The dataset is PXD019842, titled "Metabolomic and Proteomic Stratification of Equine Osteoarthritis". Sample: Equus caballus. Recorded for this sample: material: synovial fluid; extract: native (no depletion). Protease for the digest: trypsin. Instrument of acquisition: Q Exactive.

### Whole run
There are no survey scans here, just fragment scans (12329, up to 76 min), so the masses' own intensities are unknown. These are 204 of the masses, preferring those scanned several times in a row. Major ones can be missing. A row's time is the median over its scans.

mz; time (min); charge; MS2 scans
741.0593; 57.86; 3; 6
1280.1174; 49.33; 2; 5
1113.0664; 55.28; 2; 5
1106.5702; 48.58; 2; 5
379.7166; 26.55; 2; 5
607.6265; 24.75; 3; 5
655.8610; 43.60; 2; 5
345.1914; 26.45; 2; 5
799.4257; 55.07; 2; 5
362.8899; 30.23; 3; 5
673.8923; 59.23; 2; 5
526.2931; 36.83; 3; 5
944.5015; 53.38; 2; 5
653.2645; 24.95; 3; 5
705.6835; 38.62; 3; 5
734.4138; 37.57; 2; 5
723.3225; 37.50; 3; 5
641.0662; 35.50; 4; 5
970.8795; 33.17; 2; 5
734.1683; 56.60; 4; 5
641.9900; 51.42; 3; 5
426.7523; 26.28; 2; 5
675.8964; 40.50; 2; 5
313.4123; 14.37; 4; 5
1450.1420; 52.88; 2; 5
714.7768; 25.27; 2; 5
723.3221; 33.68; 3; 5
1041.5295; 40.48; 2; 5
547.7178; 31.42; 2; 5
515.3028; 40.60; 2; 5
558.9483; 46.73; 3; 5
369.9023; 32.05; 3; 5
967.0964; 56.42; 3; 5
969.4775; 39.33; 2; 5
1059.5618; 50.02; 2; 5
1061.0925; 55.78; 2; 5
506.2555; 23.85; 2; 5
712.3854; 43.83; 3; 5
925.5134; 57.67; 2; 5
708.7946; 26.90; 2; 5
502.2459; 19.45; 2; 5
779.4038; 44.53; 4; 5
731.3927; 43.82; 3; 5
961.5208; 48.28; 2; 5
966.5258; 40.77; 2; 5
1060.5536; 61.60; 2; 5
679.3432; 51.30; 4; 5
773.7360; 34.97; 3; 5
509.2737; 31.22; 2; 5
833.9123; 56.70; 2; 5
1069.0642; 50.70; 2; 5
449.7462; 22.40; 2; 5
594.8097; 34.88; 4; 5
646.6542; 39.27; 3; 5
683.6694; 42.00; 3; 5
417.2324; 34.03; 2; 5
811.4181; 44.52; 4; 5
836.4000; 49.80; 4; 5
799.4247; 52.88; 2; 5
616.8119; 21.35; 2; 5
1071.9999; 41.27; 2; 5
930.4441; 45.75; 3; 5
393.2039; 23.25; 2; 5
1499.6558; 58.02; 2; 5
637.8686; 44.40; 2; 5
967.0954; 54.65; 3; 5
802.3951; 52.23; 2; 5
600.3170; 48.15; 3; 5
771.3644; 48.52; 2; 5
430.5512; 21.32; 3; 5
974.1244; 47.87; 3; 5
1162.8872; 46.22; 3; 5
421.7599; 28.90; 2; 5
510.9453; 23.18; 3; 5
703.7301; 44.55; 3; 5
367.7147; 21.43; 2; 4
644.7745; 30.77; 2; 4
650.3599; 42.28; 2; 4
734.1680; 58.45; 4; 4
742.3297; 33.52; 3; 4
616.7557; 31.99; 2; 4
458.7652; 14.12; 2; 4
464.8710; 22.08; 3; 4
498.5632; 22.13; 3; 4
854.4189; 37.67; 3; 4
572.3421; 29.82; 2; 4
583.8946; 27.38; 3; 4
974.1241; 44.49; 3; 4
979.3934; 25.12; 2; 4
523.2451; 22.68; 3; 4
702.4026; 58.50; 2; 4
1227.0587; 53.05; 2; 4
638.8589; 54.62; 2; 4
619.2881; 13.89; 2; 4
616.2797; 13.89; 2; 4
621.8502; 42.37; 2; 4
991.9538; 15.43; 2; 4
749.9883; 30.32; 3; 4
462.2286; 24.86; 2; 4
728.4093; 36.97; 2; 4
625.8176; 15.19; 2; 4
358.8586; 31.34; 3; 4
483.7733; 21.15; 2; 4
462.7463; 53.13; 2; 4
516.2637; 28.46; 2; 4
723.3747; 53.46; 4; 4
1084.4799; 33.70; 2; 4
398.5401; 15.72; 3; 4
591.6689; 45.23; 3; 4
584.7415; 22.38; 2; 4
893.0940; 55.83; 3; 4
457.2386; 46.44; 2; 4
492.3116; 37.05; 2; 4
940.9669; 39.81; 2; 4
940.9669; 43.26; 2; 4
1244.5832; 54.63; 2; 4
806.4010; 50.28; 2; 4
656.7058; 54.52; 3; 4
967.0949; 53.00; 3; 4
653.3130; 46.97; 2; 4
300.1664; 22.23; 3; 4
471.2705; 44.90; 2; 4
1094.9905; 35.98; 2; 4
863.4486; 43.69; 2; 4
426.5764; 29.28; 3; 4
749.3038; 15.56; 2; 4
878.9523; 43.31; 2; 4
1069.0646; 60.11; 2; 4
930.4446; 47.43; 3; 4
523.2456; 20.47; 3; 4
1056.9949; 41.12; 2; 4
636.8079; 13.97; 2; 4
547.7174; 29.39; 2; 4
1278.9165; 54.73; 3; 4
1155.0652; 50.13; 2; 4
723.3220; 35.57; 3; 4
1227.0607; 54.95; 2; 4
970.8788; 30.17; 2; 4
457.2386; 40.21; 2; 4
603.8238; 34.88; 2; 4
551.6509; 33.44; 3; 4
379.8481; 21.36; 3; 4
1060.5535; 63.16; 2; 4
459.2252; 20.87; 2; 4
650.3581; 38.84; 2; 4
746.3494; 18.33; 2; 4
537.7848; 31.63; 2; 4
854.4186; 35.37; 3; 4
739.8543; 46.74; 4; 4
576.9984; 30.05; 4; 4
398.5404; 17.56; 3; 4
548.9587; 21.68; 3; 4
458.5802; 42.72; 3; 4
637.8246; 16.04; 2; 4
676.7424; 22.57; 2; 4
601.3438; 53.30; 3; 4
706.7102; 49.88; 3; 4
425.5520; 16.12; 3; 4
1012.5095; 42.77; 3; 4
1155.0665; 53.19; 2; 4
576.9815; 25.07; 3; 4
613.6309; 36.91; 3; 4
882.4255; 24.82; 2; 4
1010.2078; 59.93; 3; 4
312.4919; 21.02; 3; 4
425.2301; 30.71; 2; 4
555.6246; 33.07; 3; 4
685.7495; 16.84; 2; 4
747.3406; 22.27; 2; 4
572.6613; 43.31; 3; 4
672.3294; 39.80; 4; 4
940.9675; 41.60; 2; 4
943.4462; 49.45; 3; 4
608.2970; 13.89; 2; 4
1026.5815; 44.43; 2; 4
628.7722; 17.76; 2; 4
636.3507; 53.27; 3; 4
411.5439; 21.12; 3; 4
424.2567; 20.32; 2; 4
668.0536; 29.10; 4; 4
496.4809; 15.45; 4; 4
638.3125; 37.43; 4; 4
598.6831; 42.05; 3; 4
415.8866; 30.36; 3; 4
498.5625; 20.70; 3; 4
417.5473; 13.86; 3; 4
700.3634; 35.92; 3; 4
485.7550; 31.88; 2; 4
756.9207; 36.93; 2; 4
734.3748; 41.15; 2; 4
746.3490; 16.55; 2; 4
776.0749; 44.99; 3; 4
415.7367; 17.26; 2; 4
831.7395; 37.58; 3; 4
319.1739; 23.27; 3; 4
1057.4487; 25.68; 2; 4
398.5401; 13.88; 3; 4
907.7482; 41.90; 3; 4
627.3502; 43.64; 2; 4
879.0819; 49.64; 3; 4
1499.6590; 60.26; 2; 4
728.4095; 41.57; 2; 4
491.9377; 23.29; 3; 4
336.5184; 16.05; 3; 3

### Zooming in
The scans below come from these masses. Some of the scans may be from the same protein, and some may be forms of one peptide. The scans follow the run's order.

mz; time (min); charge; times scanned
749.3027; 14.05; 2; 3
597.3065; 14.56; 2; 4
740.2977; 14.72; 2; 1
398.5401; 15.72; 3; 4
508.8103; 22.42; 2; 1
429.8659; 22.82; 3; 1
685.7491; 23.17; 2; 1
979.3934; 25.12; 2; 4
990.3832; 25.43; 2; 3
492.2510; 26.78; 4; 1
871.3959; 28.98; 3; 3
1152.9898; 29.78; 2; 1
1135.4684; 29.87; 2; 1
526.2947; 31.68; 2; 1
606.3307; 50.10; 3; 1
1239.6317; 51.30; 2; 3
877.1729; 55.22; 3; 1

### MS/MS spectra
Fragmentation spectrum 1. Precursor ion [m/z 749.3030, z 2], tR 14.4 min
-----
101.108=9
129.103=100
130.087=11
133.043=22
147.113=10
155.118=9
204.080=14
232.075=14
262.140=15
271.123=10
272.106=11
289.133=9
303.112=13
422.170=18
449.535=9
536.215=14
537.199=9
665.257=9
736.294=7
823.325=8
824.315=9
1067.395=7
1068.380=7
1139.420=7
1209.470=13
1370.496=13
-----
Fragment assignments: {"101.108": "a1", "129.103": "y1-H2O", "130.087": "y1-NH3", "133.043": "Imm-C(cam)", "147.113": "y1", "262.140": "y2", "271.123": "b2-H2O", "272.106": "b2-NH3", "289.133": "b2", "303.112": "int C(cam)AA", "422.170": "y3", "536.215": "y4", "665.257": "y5", "736.294": "y6", "823.325": "y7", "1067.395": "y9", "1209.470": "y11"}
Candidates, best first:
#1 KC(cam)AADESAENC(cam)DK [very high, 99%]

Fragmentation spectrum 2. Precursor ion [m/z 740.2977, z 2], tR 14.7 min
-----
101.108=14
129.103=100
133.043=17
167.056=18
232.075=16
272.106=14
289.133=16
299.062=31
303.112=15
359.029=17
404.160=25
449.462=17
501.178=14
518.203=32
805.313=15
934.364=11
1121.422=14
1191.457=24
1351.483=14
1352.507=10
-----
Against scan 1, this peptide measures about 18.01 Da lighter. The peaks in common include scan 1's b2. Shifted by that mass: scan 1's y3 to 404.160, y4 to 518.203, y7 to 805.313, y11 to 1191.457.
Fragment assignments: {"101.108": "a1", "129.103": "y1-H2O", "133.043": "Imm-C(cam)", "232.075": "int C(cam)A", "272.106": "b2-NH3", "289.133": "b2", "303.112": "int C(cam)AA", "404.160": "y3", "501.178": "y4-NH3", "518.203": "y4", "805.313": "y7", "934.364": "y8", "1191.457": "y11", "1351.483": "y12"}
Candidates, best first:
#1 KC(cam)AADESAENC(cam)D(-h2o)K [high, 90%]

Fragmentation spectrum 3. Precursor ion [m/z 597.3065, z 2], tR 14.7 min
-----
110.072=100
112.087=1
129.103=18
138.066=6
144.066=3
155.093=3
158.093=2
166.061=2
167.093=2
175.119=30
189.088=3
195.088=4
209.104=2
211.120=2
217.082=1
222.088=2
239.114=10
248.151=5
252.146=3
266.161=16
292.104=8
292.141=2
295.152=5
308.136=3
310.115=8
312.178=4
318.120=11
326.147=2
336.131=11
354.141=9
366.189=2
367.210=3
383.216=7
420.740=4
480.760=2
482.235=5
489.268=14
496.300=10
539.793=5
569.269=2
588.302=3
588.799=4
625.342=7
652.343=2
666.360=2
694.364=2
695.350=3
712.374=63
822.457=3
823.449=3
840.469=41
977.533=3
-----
Fragment assignments: {"110.072": "Imm-H", "112.087": "Imm-R-NH3", "158.093": "y1-NH3", "175.119": "y1", "189.088": "a2", "209.104": "int AH", "211.120": "int TH-CO", "217.082": "b2", "239.114": "int TH", "266.161": "int HK", "295.152": "y2-NH3", "312.178": "y2", "326.147": "a3", "336.131": "b3-H2O", "354.141": "b3", "366.189": "y3-NH3", "367.210": "int THK", "383.216": "y3", "420.740": "y7²⁺", "482.235": "b4", "489.268": "y8²⁺", "496.300": "y4", "539.793": "y9²⁺", "569.269": "b5", "588.302": "precursor-H2O²⁺", "588.799": "precursor-H2O²⁺ iso1", "625.342": "y5", "694.364": "y6-H2O", "695.350": "y6-NH3", "712.374": "y6", "822.457": "y7-H2O", "823.449": "y7-NH3", "840.469": "y7", "977.533": "y8"}
Candidates, best first:
#1 DTHKSEIAHR [very high, 99%]

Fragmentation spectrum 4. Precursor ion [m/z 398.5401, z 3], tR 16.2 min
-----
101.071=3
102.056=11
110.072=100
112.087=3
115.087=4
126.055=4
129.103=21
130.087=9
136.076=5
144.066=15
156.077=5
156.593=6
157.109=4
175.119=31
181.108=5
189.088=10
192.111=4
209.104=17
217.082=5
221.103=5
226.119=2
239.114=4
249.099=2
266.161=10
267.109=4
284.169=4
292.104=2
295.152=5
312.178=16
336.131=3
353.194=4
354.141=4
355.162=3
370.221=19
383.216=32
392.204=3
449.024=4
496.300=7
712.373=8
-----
Same neutral mass as scan 3, at another charge. The peaks in common include that scan's b2, b3, y1, y2, y3, y4 and y6.
Fragment assignments: {"102.056": "Imm-E", "110.072": "Imm-H", "112.087": "Imm-R-NH3", "156.593": "y2²⁺", "157.109": "y1-H2O", "175.119": "y1", "181.108": "int AH-CO", "189.088": "a2", "192.111": "y3²⁺", "209.104": "int AH", "217.082": "b2", "221.103": "int TH-H2O", "239.114": "int TH", "266.161": "int HK", "295.152": "y2-NH3", "312.178": "y2", "336.131": "b3-H2O", "353.194": "int HKS", "354.141": "b3", "383.216": "y3", "496.300": "y4", "712.373": "y6"}
Candidates, best first:
#1 DTHKSEIAHR [very high, 99%]

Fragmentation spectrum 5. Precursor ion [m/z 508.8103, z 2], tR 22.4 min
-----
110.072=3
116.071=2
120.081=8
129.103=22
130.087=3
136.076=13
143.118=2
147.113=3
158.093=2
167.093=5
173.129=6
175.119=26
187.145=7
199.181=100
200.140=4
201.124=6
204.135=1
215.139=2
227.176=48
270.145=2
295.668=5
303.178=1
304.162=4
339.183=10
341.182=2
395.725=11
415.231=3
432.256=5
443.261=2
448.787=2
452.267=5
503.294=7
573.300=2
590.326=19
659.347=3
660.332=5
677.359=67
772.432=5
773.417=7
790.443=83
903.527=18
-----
Fragment assignments: {"158.093": "y1-NH3", "173.129": "int LS-CO", "175.119": "y1", "199.181": "a2", "200.140": "int AK", "201.124": "int LS", "227.176": "b2", "295.668": "y5²⁺", "304.162": "y2", "339.183": "y6²⁺", "395.725": "y7²⁺", "415.231": "y3-NH3", "432.256": "y3", "443.261": "y8-H2O²⁺", "452.267": "y8²⁺", "503.294": "y4", "573.300": "y5-NH3", "590.326": "y5", "659.347": "y6-H2O", "660.332": "y6-NH3", "677.359": "y6", "772.432": "y7-H2O", "773.417": "y7-NH3", "790.443": "y7", "903.527": "y8"}
Candidates, best first:
#1 ILLSSAKER [very high, 99%]

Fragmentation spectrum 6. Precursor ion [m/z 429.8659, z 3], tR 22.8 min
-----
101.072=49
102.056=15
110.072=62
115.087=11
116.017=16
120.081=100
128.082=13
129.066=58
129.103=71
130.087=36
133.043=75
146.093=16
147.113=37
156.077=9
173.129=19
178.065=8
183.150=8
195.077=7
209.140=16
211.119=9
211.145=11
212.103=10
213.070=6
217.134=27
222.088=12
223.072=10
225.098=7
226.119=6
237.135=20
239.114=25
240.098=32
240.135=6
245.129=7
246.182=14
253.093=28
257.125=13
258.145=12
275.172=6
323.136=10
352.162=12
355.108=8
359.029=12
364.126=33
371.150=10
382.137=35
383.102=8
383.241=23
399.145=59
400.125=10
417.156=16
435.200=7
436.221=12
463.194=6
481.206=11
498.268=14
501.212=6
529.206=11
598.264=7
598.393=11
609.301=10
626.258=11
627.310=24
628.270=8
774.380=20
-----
Fragment assignments: {"101.072": "a1", "102.056": "Imm-E", "110.072": "Imm-H", "120.081": "Imm-F", "129.103": "y1-H2O", "130.087": "y1-NH3", "133.043": "Imm-C(cam)", "147.113": "y1", "209.140": "int HV-CO", "217.134": "int PF-CO", "225.098": "int DH-CO", "237.135": "int HV", "239.114": "b2-H2O", "240.098": "b2-NH3", "245.129": "int PF", "246.182": "y2", "253.093": "int DH", "257.125": "b2", "352.162": "int DHV", "364.126": "int EDH-H2O", "382.137": "int EDH", "383.241": "y3", "399.145": "b3-H2O", "400.125": "b3-NH3", "417.156": "b3", "436.221": "y7²⁺", "481.206": "int EDHV", "498.268": "y4", "529.206": "int FEDH", "609.301": "y5-H2O", "626.258": "int PFEDH", "627.310": "y5", "774.380": "y6"}
Candidates, best first:
#1 QQC(cam)PFEDHVK [very high, 99%]

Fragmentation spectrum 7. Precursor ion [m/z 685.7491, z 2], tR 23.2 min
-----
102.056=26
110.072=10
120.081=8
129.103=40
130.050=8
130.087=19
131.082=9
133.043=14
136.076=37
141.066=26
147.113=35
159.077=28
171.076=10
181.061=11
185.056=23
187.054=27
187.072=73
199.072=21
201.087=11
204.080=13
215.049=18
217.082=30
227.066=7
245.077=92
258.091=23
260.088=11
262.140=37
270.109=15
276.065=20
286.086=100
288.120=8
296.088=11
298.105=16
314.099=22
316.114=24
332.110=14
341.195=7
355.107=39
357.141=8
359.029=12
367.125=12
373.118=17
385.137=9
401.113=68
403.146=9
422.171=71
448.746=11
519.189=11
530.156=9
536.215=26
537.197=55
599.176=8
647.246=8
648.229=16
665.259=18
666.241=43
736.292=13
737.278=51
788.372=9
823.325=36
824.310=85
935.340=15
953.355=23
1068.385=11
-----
Against scan 1, the neutral mass is about 127.11 Da lighter. The peaks in common include that scan's y1, y2 and y3.
Fragment assignments: {"102.056": "Imm-E", "129.103": "y1-H2O", "130.087": "y1-NH3", "133.043": "a1", "147.113": "y1", "204.080": "a2", "262.140": "y2", "270.109": "int ESA-H2O", "288.120": "int ESA", "298.105": "int ADE-H2O", "314.099": "int DES-H2O", "316.114": "int ADE", "332.110": "int DES", "403.146": "int ADES", "422.171": "y3", "519.189": "y4-H2O", "537.197": "y4", "648.229": "y5-H2O", "666.241": "y5", "737.278": "y6", "824.310": "y7", "935.340": "y8-H2O", "953.355": "y8", "1068.385": "y9"}
Candidates, best first:
#1 C(cam)AADESAEN(deam)C(cam)DK [high, 85%]

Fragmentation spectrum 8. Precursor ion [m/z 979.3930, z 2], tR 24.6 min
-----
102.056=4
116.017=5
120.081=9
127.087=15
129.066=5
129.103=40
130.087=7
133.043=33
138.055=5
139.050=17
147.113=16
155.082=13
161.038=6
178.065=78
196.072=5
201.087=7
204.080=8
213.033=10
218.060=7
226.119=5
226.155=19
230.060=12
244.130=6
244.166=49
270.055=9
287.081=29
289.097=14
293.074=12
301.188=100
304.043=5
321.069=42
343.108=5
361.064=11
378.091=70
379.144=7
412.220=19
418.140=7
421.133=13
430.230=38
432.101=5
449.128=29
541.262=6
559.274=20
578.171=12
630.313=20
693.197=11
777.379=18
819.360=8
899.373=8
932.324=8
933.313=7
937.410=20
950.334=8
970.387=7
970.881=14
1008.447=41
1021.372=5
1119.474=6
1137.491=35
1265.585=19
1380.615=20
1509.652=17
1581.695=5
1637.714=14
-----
Fragment assignments: {"102.056": "Imm-E", "120.081": "Imm-F", "127.087": "int GP-CO", "129.066": "int GA", "129.103": "y1-H2O", "130.087": "y1-NH3", "133.043": "a1", "147.113": "y1", "155.082": "int GP", "201.087": "int AE", "218.060": "int C(cam)G", "226.155": "y2-H2O", "244.130": "int DK", "244.166": "y2", "289.097": "int C(cam)GA", "293.074": "a2", "301.188": "y3", "321.069": "b2", "378.091": "b3", "379.144": "int AC(cam)F", "412.220": "y4-H2O", "418.140": "int C(cam)GAE", "421.133": "a4", "430.230": "y4", "449.128": "b4", "541.262": "y5-H2O", "559.274": "y5", "578.171": "b5", "630.313": "y6", "693.197": "b6", "777.379": "y7", "819.360": "y15²⁺", "899.373": "y16²⁺", "932.324": "b8-H2O", "933.313": "b8-NH3", "937.410": "y8", "950.334": "b8", "970.387": "precursor-H2O²⁺", "970.881": "precursor-NH3²⁺", "1008.447": "y9", "1021.372": "b9", "1119.474": "y10-H2O", "1137.491": "y10", "1265.585": "y11", "1380.615": "y12", "1509.652": "y13", "1637.714": "y15"}
Candidates, best first:
#1 C(cam)C(cam)GAEDKEAC(cam)FAEEGPK [very high, 99%]

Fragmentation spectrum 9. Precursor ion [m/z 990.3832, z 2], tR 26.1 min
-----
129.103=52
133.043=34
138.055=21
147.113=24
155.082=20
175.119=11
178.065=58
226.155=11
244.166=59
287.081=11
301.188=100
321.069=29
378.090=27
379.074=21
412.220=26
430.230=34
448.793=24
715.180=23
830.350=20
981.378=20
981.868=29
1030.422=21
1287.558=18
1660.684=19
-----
Against scan 8, this peptide measures about 21.98 Da heavier. Shared peaks include scan 8's b2, b3, y1, y2, y3 and y4. Shifted by that mass, divided by the ion's charge: that scan's y9 to 1030.422, y11 to 1287.558, y15²⁺ to 830.350.
Fragment assignments: {"129.103": "y1-H2O", "133.043": "a1", "147.113": "y1", "155.082": "int GP", "226.155": "y2-H2O", "244.166": "y2", "301.188": "y3", "321.069": "b2", "378.090": "b3", "412.220": "y4-H2O", "430.230": "y4", "830.350": "y15²⁺", "981.378": "precursor-H2O²⁺", "981.868": "precursor-NH3²⁺", "1030.422": "y9", "1287.558": "y11"}
Candidates, best first:
#1 C(cam)C(cam)GAEDKEAC(cam)FAEEGPK plus a sodium ion in place of a proton (+21.982 Da), site not determined [high, 90%]

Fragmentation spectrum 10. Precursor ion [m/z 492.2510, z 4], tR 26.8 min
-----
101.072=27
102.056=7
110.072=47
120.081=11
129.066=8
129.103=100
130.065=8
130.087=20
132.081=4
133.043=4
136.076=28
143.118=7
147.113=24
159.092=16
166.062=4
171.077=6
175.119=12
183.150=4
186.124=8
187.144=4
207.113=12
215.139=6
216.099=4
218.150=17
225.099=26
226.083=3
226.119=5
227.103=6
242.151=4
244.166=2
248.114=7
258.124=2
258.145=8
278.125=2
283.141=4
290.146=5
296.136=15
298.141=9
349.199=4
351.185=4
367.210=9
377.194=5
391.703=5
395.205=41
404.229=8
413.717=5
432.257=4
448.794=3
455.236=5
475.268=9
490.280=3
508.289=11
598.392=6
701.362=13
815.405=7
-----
Fragment assignments: {"101.072": "Imm-Q", "102.056": "Imm-E", "110.072": "Imm-H", "129.103": "y1-H2O", "130.087": "y1-NH3", "147.113": "y1", "159.092": "Imm-W", "186.124": "int GK", "216.099": "int NT", "218.150": "y2", "225.099": "b2", "227.103": "int PE", "242.151": "int LQ", "258.124": "int AW", "258.145": "int SAV", "278.125": "b3-H2O", "296.136": "b3", "298.141": "int PEA", "351.185": "y6²⁺", "367.210": "a4", "377.194": "b4-H2O", "395.205": "b4", "404.229": "y3", "475.268": "y4", "490.280": "b5-H2O", "508.289": "b5", "701.362": "y6", "815.405": "y7"}
Candidates, best first:
#1 HSAVLQNTDGKNPEAWAK [very high, 99%]

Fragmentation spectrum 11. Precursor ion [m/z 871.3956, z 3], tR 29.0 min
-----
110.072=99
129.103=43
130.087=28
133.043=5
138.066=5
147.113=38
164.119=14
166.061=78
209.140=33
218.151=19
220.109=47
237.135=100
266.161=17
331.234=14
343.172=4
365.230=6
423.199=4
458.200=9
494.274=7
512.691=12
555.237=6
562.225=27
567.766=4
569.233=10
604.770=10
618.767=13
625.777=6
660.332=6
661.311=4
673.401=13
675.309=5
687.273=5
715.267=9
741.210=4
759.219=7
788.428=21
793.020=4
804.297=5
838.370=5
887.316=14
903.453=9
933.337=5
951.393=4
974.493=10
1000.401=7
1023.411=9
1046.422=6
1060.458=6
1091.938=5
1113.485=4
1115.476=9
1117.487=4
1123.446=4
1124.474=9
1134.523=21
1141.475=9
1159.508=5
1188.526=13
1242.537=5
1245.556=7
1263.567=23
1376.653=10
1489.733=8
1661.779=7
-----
Fragment assignments: {"110.072": "Imm-H", "129.103": "y1-H2O", "130.087": "y1-NH3", "133.043": "Imm-C(cam)", "147.113": "y1", "209.140": "a2", "218.151": "y2", "237.135": "b2", "266.161": "int HK", "331.234": "y3", "343.172": "int DRA", "365.230": "b3", "423.199": "int HGDL", "458.200": "int ADDR", "494.274": "b4", "555.237": "int HKEC(cam)", "562.225": "b9²⁺", "567.766": "y10²⁺", "618.767": "b10²⁺", "673.401": "y6", "675.309": "b11²⁺", "788.428": "y7", "838.370": "y21³⁺", "903.453": "y8", "951.393": "b7", "974.493": "y9", "1115.476": "y19-H2O²⁺", "1117.487": "y10-NH3", "1123.446": "b9", "1124.474": "y19²⁺", "1134.523": "y10", "1141.475": "b19²⁺", "1188.526": "y20²⁺", "1245.556": "y11-H2O", "1263.567": "y11", "1376.653": "y12", "1489.733": "y13", "1661.779": "y15"}
Candidates, best first:
#1 VHKEC(cam)C(cam)HGDLLEC(cam)ADDRADLAK [very high, 99%]

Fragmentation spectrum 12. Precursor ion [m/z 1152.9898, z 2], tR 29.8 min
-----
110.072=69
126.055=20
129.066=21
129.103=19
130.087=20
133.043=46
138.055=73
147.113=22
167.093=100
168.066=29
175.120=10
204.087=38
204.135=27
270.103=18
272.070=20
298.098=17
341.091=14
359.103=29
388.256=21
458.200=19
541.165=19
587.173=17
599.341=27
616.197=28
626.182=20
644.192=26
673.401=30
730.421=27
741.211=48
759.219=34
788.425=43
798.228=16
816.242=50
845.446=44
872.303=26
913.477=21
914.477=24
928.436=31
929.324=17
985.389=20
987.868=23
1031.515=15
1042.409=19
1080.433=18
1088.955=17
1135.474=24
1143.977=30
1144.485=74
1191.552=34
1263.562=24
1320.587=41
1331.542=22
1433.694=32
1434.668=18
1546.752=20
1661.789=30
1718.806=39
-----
Fragment assignments: {"110.072": "Imm-H", "129.103": "y1-H2O", "130.087": "y1-NH3", "133.043": "Imm-C(cam)", "147.113": "y1", "270.103": "int C(cam)H-CO", "272.070": "b2-H2O", "298.098": "int C(cam)H", "458.200": "int DRAD", "587.173": "b4", "616.197": "a5", "626.182": "b5-H2O", "644.192": "b5", "673.401": "y6", "741.211": "b6-H2O", "759.219": "b6", "788.425": "y7", "872.303": "b7", "928.436": "y16²⁺", "985.389": "b8", "987.868": "b16²⁺", "1031.515": "y9", "1143.977": "precursor-H2O²⁺", "1144.485": "precursor-NH3²⁺", "1191.552": "y10", "1320.587": "y11", "1546.752": "y13", "1661.789": "y14", "1718.806": "y15"}
Candidates, best first:
#1 EC(cam)C(cam)HGDLLEC(cam)AD(cam)DRADLAK [very low, 25%]
#2 EC(cam)C(cam)HGDLLEC(cam)ADD(cam)RADLAK [very low, 20%]
#3 EC(cam)C(cam)HGDLLEC(cam)ADDRAD(cam)LAK [very low, 20%]

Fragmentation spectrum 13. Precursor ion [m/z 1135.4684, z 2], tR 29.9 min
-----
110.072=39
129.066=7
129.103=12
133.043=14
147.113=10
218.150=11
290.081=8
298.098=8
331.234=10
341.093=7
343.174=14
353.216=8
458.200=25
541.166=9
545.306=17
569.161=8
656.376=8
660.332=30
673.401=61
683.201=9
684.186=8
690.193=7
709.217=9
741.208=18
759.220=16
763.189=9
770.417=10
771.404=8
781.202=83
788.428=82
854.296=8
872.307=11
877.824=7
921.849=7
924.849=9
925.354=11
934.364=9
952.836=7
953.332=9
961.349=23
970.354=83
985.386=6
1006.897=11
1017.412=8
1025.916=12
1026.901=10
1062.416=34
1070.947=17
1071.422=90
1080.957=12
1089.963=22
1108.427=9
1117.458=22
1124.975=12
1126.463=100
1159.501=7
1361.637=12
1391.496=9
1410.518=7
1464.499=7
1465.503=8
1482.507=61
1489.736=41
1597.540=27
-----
Against scan 11, the neutral mass is about 342.24 Da lighter. Shared peaks include scan 11's y1, y2, y3, y6 and y7. Moved by the same mass, divided by the ion's charge: that scan's b19²⁺ to 970.354 (b16²⁺ here).
Fragment assignments: {"110.072": "Imm-H", "129.103": "y1-H2O", "133.043": "Imm-C(cam)", "147.113": "y1", "218.150": "y2", "290.081": "b2", "298.098": "int C(cam)H", "331.234": "y3", "343.174": "int DRA", "458.200": "int ADDR", "569.161": "b4-H2O", "656.376": "y6-NH3", "673.401": "y6", "741.208": "b6-H2O", "759.220": "b6", "770.417": "y7-H2O", "771.404": "y7-NH3", "788.428": "y7", "854.296": "b7-H2O", "872.307": "b7", "961.349": "b16-H2O²⁺", "970.354": "b16²⁺", "985.386": "b8", "1026.901": "b17²⁺", "1062.416": "b18²⁺", "1070.947": "y18²⁺", "1126.463": "precursor-H2O²⁺", "1464.499": "b12-H2O", "1465.503": "b12-H2O iso1", "1482.507": "b12", "1597.540": "b13"}
Candidates, best first:
#1 EC(cam)C(cam)HGDLLEC(cam)ADDRADLAK with a sodium ion in place of a proton (+21.982 Da); the site is not settled [high, 90%]

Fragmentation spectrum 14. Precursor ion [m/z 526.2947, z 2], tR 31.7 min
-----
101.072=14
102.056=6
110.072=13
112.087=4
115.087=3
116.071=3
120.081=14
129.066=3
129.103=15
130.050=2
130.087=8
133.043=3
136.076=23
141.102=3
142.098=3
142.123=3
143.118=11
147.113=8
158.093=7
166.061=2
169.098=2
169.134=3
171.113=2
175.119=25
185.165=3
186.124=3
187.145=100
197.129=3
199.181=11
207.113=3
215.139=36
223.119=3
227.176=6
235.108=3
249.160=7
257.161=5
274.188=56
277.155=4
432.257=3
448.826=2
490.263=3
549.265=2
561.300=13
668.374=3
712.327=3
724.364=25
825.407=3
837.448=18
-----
Fragment assignments: {"102.056": "Imm-E", "112.087": "Imm-R-NH3", "136.076": "Imm-Y", "158.093": "y1-NH3", "175.119": "y1", "187.145": "a2", "197.129": "b2-H2O", "199.181": "int LL-CO", "215.139": "b2", "227.176": "int LL", "249.160": "int LY-CO", "277.155": "int LY", "432.257": "y4", "561.300": "y5", "724.364": "y6", "837.448": "y7"}
Candidates, best first:
#1 TLLYEVGTR [very high, 99%]

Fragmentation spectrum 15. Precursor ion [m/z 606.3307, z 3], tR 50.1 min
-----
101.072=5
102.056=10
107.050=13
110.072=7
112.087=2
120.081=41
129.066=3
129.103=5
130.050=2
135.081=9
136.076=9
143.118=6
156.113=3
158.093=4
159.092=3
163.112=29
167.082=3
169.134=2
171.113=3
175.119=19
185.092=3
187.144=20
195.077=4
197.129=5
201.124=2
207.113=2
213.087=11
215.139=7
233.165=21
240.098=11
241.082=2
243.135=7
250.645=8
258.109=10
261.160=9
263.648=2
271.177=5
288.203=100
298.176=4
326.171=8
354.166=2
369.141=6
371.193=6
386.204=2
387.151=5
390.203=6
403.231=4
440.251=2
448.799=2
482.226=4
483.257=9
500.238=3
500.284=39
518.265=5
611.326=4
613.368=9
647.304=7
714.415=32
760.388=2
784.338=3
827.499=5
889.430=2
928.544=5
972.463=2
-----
Fragment assignments: {"101.072": "Imm-Q", "102.056": "Imm-E", "112.087": "Imm-R-NH3", "120.081": "Imm-F", "158.093": "y1-NH3", "175.119": "y1", "185.092": "int PD-CO", "187.144": "int TI-CO", "197.129": "int TI-H2O", "213.087": "int PD", "215.139": "int TI", "233.165": "a2", "240.098": "int EQ-H2O", "243.135": "int LE", "250.645": "y4²⁺", "258.109": "int EQ", "261.160": "b2", "271.177": "y2-NH3", "288.203": "y2", "326.171": "int IPD", "369.141": "int EQE-H2O", "371.193": "int LEQ", "386.204": "y3-NH3", "387.151": "int EQE", "390.203": "b3", "403.231": "y3", "483.257": "y4-NH3", "500.238": "int LEQE", "500.284": "y4", "518.265": "b4", "613.368": "y5", "647.304": "b5", "714.415": "y6", "760.388": "b6", "827.499": "y7", "889.430": "b7", "928.544": "y8", "972.463": "b8-H2O"}
Candidates, best first:
#1 FLEQELETITIPDLR [very high, 99%]

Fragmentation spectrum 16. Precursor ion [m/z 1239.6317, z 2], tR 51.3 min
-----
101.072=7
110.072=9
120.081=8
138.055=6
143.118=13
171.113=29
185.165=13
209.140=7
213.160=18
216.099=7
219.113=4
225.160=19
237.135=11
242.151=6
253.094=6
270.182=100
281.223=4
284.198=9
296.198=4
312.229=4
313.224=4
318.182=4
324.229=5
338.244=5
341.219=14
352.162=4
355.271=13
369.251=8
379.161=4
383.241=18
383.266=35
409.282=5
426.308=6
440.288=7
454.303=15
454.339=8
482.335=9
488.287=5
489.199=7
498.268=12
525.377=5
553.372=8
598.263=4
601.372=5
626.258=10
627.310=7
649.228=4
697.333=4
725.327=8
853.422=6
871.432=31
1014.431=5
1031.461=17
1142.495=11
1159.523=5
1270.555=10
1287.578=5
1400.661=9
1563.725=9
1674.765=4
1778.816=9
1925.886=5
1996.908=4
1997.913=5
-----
Compared with scan 6, this peptide measures about 1190.67 Da heavier. Recurring here: scan 6's y3, y4 and y5.
Fragment assignments: {"101.072": "Imm-Q", "110.072": "Imm-H", "120.081": "Imm-F", "143.118": "a2", "171.113": "b2", "185.165": "int LV-CO", "209.140": "int HV-CO", "213.160": "int LV", "216.099": "int SQ", "219.113": "int AF", "237.135": "int HV", "242.151": "int LQ", "253.094": "int DH", "270.182": "b3", "284.198": "int LVA", "312.229": "int VLV", "318.182": "int VAF", "352.162": "int DHV", "355.271": "a4", "379.161": "int SQY", "383.241": "y3", "383.266": "b4", "454.339": "a5", "482.335": "b5", "489.199": "int PFED", "498.268": "y4", "525.377": "a6", "553.372": "b6", "626.258": "int PFEDH", "627.310": "y5", "725.327": "int PFEDHV", "853.422": "y7-H2O", "871.432": "y7", "1014.431": "y8-NH3", "1031.461": "y8", "1142.495": "y9-NH3", "1159.523": "y9", "1270.555": "y10-NH3", "1287.578": "y10", "1400.661": "y11", "1563.725": "y12", "1674.765": "y13-NH3", "1778.816": "y14", "1925.886": "y15", "1996.908": "y16", "1997.913": "y16 iso1"}
Candidates, best first:
#1 GLVLVAFSQYLQQC(cam)PFEDHVK [very high, 99%]

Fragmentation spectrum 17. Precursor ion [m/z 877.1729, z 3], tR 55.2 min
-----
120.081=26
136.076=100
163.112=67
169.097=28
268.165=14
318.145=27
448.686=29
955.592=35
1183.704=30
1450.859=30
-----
Fragment assignments: {"120.081": "Imm-F", "136.076": "Imm-Y", "169.097": "int PA", "268.165": "int PAV", "318.145": "b3-H2O", "955.592": "y8", "1183.704": "y10", "1450.859": "y13"}
Candidates, best first:
#1 ATYFGNIVLLSPAVIDSPLKLELR [low, 60%]

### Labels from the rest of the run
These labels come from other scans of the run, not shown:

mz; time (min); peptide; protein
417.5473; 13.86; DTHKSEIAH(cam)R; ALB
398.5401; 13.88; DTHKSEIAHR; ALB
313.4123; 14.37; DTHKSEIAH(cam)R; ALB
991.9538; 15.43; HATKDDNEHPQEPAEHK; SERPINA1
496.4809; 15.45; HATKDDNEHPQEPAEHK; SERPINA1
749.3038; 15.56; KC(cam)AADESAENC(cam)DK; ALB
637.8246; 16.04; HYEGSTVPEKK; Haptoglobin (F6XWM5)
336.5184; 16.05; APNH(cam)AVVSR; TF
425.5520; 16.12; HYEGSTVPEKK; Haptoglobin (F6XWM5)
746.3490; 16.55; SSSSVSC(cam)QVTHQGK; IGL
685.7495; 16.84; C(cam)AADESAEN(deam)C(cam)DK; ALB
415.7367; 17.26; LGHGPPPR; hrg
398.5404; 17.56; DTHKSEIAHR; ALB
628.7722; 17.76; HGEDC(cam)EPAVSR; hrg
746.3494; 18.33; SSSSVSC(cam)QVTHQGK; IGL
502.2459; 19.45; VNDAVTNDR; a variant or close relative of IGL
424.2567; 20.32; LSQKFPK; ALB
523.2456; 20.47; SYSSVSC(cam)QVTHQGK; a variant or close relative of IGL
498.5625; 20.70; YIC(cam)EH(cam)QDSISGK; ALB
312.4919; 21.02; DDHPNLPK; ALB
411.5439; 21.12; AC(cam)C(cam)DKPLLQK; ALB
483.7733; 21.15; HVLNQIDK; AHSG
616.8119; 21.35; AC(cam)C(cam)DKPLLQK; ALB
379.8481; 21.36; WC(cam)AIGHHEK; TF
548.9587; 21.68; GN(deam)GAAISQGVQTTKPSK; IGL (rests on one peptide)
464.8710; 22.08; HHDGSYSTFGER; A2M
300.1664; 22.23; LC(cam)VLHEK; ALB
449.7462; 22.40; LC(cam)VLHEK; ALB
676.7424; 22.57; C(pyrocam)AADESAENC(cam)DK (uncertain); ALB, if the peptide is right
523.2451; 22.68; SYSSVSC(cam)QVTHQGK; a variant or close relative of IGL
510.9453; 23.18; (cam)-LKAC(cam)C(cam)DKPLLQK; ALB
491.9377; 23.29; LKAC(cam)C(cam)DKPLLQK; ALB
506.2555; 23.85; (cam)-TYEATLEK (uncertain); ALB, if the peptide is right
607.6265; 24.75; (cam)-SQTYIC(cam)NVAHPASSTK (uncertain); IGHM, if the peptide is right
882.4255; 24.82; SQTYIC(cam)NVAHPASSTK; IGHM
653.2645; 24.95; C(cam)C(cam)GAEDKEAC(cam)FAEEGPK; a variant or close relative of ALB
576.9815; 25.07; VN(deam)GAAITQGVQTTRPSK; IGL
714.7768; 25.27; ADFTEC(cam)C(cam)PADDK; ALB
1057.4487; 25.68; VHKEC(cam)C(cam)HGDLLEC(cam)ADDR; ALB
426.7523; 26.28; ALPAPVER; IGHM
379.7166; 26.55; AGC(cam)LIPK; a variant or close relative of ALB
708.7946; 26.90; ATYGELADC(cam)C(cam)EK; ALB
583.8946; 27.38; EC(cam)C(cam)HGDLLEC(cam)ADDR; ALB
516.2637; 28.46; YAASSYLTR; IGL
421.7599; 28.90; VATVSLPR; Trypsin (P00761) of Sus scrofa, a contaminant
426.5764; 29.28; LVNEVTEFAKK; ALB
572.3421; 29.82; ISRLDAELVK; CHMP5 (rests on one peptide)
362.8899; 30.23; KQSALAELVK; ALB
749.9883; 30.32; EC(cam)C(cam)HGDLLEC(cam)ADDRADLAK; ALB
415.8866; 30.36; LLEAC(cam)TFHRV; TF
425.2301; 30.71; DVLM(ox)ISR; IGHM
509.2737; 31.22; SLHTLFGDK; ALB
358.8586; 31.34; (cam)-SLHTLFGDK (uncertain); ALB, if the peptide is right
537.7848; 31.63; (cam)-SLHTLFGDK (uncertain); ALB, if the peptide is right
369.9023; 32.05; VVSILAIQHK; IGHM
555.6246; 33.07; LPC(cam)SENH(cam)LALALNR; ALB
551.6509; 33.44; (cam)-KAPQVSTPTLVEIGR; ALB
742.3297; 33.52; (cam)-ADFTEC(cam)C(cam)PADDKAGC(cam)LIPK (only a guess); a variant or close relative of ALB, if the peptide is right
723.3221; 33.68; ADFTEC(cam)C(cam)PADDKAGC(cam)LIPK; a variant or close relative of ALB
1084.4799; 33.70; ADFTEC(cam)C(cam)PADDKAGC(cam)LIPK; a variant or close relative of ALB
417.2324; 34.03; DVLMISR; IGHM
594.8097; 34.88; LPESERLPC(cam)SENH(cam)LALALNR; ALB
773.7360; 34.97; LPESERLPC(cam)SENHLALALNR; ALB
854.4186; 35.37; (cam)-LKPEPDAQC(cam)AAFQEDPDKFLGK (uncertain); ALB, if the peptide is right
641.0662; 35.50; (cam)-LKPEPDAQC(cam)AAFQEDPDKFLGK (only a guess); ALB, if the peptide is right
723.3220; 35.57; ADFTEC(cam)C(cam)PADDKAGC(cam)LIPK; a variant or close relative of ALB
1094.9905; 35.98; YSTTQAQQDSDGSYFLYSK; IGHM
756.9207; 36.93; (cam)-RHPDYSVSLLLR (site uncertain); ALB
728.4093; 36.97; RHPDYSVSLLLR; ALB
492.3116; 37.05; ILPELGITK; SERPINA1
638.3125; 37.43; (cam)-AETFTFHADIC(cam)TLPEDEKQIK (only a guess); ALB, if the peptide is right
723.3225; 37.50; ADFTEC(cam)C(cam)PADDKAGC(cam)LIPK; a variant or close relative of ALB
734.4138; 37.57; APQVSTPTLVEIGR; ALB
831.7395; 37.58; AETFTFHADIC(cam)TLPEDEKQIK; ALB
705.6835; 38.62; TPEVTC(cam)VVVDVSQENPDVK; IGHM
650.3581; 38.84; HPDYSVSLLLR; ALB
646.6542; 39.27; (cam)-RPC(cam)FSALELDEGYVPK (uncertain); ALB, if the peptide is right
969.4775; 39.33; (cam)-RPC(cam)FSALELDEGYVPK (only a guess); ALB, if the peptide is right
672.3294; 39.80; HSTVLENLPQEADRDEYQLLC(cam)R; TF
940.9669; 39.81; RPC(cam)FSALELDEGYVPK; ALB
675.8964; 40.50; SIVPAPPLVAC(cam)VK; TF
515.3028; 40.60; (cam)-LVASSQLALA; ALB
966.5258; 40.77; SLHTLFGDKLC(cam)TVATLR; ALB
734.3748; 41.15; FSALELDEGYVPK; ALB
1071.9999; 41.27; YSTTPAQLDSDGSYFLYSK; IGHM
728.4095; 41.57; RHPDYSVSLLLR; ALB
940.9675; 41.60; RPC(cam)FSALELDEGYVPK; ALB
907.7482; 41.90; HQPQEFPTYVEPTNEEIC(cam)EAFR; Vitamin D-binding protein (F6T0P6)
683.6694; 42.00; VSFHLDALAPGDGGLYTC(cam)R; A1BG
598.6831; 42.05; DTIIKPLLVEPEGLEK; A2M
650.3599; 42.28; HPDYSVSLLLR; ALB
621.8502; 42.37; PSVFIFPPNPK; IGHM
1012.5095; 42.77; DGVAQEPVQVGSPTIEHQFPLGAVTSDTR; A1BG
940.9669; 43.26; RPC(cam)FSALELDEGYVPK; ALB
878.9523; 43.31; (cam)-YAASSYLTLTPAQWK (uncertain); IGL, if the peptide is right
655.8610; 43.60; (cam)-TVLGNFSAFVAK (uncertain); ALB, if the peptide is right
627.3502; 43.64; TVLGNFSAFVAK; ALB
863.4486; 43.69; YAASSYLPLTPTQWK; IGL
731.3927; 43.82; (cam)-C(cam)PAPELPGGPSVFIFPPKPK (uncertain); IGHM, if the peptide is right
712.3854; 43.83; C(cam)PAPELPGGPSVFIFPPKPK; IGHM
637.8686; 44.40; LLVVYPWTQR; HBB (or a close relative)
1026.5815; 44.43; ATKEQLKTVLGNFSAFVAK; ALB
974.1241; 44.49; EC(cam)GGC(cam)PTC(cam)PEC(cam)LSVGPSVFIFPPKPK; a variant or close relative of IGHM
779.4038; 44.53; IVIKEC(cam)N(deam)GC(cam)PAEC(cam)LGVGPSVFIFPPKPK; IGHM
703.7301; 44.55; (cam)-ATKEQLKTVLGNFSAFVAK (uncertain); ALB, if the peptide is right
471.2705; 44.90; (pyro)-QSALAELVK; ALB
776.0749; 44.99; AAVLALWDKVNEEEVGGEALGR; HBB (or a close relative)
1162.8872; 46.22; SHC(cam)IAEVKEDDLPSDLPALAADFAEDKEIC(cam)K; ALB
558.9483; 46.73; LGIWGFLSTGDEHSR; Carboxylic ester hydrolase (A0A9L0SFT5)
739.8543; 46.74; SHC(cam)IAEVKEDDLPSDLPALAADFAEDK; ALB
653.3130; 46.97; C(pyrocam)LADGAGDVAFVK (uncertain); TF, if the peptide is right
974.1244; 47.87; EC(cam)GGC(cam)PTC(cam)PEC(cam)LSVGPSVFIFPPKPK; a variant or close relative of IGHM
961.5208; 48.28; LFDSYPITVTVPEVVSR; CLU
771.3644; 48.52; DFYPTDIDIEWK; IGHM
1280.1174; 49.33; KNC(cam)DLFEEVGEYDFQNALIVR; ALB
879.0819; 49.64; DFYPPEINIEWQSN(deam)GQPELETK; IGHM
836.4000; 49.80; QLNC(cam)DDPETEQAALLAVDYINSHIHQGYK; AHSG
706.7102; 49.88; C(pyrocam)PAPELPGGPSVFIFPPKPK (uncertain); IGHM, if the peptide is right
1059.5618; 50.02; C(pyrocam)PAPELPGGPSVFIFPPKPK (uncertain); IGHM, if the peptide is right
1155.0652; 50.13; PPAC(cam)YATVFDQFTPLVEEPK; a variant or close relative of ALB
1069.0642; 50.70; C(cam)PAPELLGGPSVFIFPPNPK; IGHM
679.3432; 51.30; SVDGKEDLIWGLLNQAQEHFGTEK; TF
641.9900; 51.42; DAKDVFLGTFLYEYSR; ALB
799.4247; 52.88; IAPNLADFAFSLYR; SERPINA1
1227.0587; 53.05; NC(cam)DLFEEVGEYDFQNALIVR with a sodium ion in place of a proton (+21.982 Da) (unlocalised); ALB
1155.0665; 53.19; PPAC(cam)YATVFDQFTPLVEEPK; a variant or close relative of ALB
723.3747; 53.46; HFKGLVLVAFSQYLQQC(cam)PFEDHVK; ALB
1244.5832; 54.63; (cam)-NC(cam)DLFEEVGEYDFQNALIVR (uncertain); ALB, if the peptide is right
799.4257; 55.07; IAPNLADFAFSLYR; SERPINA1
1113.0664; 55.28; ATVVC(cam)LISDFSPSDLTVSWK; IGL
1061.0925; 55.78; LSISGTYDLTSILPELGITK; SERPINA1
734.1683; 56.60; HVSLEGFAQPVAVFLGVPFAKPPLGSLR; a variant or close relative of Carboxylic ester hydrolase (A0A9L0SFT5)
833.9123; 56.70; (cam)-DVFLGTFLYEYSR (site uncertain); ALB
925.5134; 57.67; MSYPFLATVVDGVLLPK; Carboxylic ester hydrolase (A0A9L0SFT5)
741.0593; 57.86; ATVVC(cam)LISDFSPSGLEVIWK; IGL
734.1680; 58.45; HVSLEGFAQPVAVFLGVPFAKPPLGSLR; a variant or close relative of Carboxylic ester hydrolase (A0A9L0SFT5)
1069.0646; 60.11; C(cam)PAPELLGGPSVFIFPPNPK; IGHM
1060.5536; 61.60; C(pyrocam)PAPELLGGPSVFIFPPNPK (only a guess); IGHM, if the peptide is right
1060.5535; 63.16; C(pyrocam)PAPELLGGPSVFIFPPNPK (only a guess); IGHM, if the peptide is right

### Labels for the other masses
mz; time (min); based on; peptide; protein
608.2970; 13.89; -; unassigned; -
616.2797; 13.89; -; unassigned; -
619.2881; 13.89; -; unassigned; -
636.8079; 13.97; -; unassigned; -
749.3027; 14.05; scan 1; KC(cam)AADESAENC(cam)DK; ALB
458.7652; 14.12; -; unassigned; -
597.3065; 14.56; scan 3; DTHKSEIAHR; ALB
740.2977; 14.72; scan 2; KC(cam)AADESAENC(cam)D(-h2o)K; ALB
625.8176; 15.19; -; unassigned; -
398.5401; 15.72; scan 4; DTHKSEIAHR; ALB
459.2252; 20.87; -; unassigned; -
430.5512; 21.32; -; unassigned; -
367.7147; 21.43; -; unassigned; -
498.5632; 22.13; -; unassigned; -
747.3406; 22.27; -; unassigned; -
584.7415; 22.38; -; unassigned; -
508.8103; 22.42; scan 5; ILLSSAKER; ALB
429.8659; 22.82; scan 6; QQC(cam)PFEDHVK; ALB
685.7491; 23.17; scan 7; C(cam)AADESAEN(deam)C(cam)DK; ALB
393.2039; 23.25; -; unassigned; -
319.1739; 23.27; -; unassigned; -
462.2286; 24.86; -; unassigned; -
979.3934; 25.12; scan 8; C(cam)C(cam)GAEDKEAC(cam)FAEEGPK; a variant or close relative of ALB
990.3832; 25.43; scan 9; C(cam)C(cam)GAEDKEAC(cam)FAEEGPK and a sodium ion in place of a proton (+21.982 Da), position not fixed by the fragments; a variant or close relative of ALB
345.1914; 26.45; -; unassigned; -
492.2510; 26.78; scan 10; HSAVLQNTDGKNPEAWAK; Transferrin (F6PKE1)
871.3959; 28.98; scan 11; VHKEC(cam)C(cam)HGDLLEC(cam)ADDRADLAK; ALB
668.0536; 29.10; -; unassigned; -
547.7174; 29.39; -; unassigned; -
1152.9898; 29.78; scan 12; EC(cam)C(cam)HGDLLEC(cam)AD(cam)DRADLAK (only a guess); ALB, if the peptide is right
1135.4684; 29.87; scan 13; EC(cam)C(cam)HGDLLEC(cam)ADDRADLAK + a sodium ion in place of a proton (+21.982 Da) (site open); ALB
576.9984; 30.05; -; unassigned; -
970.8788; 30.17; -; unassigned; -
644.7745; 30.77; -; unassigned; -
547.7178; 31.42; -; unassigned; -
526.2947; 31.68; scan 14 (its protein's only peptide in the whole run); TLLYEVGTR; Immunoglobulin V-set domain-containing protein (A0A3Q2HVD6) (rests on one peptide)
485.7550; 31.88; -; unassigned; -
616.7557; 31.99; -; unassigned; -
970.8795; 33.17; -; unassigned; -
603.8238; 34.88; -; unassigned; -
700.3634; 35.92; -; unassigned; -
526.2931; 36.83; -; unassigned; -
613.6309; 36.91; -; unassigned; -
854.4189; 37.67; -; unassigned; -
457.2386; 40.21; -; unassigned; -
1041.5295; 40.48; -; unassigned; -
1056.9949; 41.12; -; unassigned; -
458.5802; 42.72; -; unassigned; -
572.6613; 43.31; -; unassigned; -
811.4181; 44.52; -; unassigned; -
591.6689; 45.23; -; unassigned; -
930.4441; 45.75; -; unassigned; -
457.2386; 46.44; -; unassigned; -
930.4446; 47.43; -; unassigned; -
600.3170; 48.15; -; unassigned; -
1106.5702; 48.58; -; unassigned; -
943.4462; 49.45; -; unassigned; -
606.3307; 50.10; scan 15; FLEQELETITIPDLR; PLTP
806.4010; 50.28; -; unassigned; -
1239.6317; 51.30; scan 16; GLVLVAFSQYLQQC(cam)PFEDHVK; ALB
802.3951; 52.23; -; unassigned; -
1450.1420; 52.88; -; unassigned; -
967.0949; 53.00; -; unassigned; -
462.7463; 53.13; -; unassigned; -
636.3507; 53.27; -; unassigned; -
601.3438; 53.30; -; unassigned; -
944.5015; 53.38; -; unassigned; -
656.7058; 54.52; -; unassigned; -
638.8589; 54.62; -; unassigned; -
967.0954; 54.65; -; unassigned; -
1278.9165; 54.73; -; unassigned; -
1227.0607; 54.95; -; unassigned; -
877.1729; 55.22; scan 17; ATYFGNIVLLSPAVIDSPLKLELR (uncertain); PLTP, if the peptide is right
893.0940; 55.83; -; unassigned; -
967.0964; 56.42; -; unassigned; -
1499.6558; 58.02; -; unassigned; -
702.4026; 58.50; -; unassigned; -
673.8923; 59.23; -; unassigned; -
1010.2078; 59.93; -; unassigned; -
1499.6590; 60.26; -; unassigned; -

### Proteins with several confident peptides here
- Scans 1, 2, 3, 4, 5, 6, 7, 8, 9, 11, 13 and 16: 9 peptides of Albumin (ALB, P35747) or of its close relatives. Scan 12 may belong here too.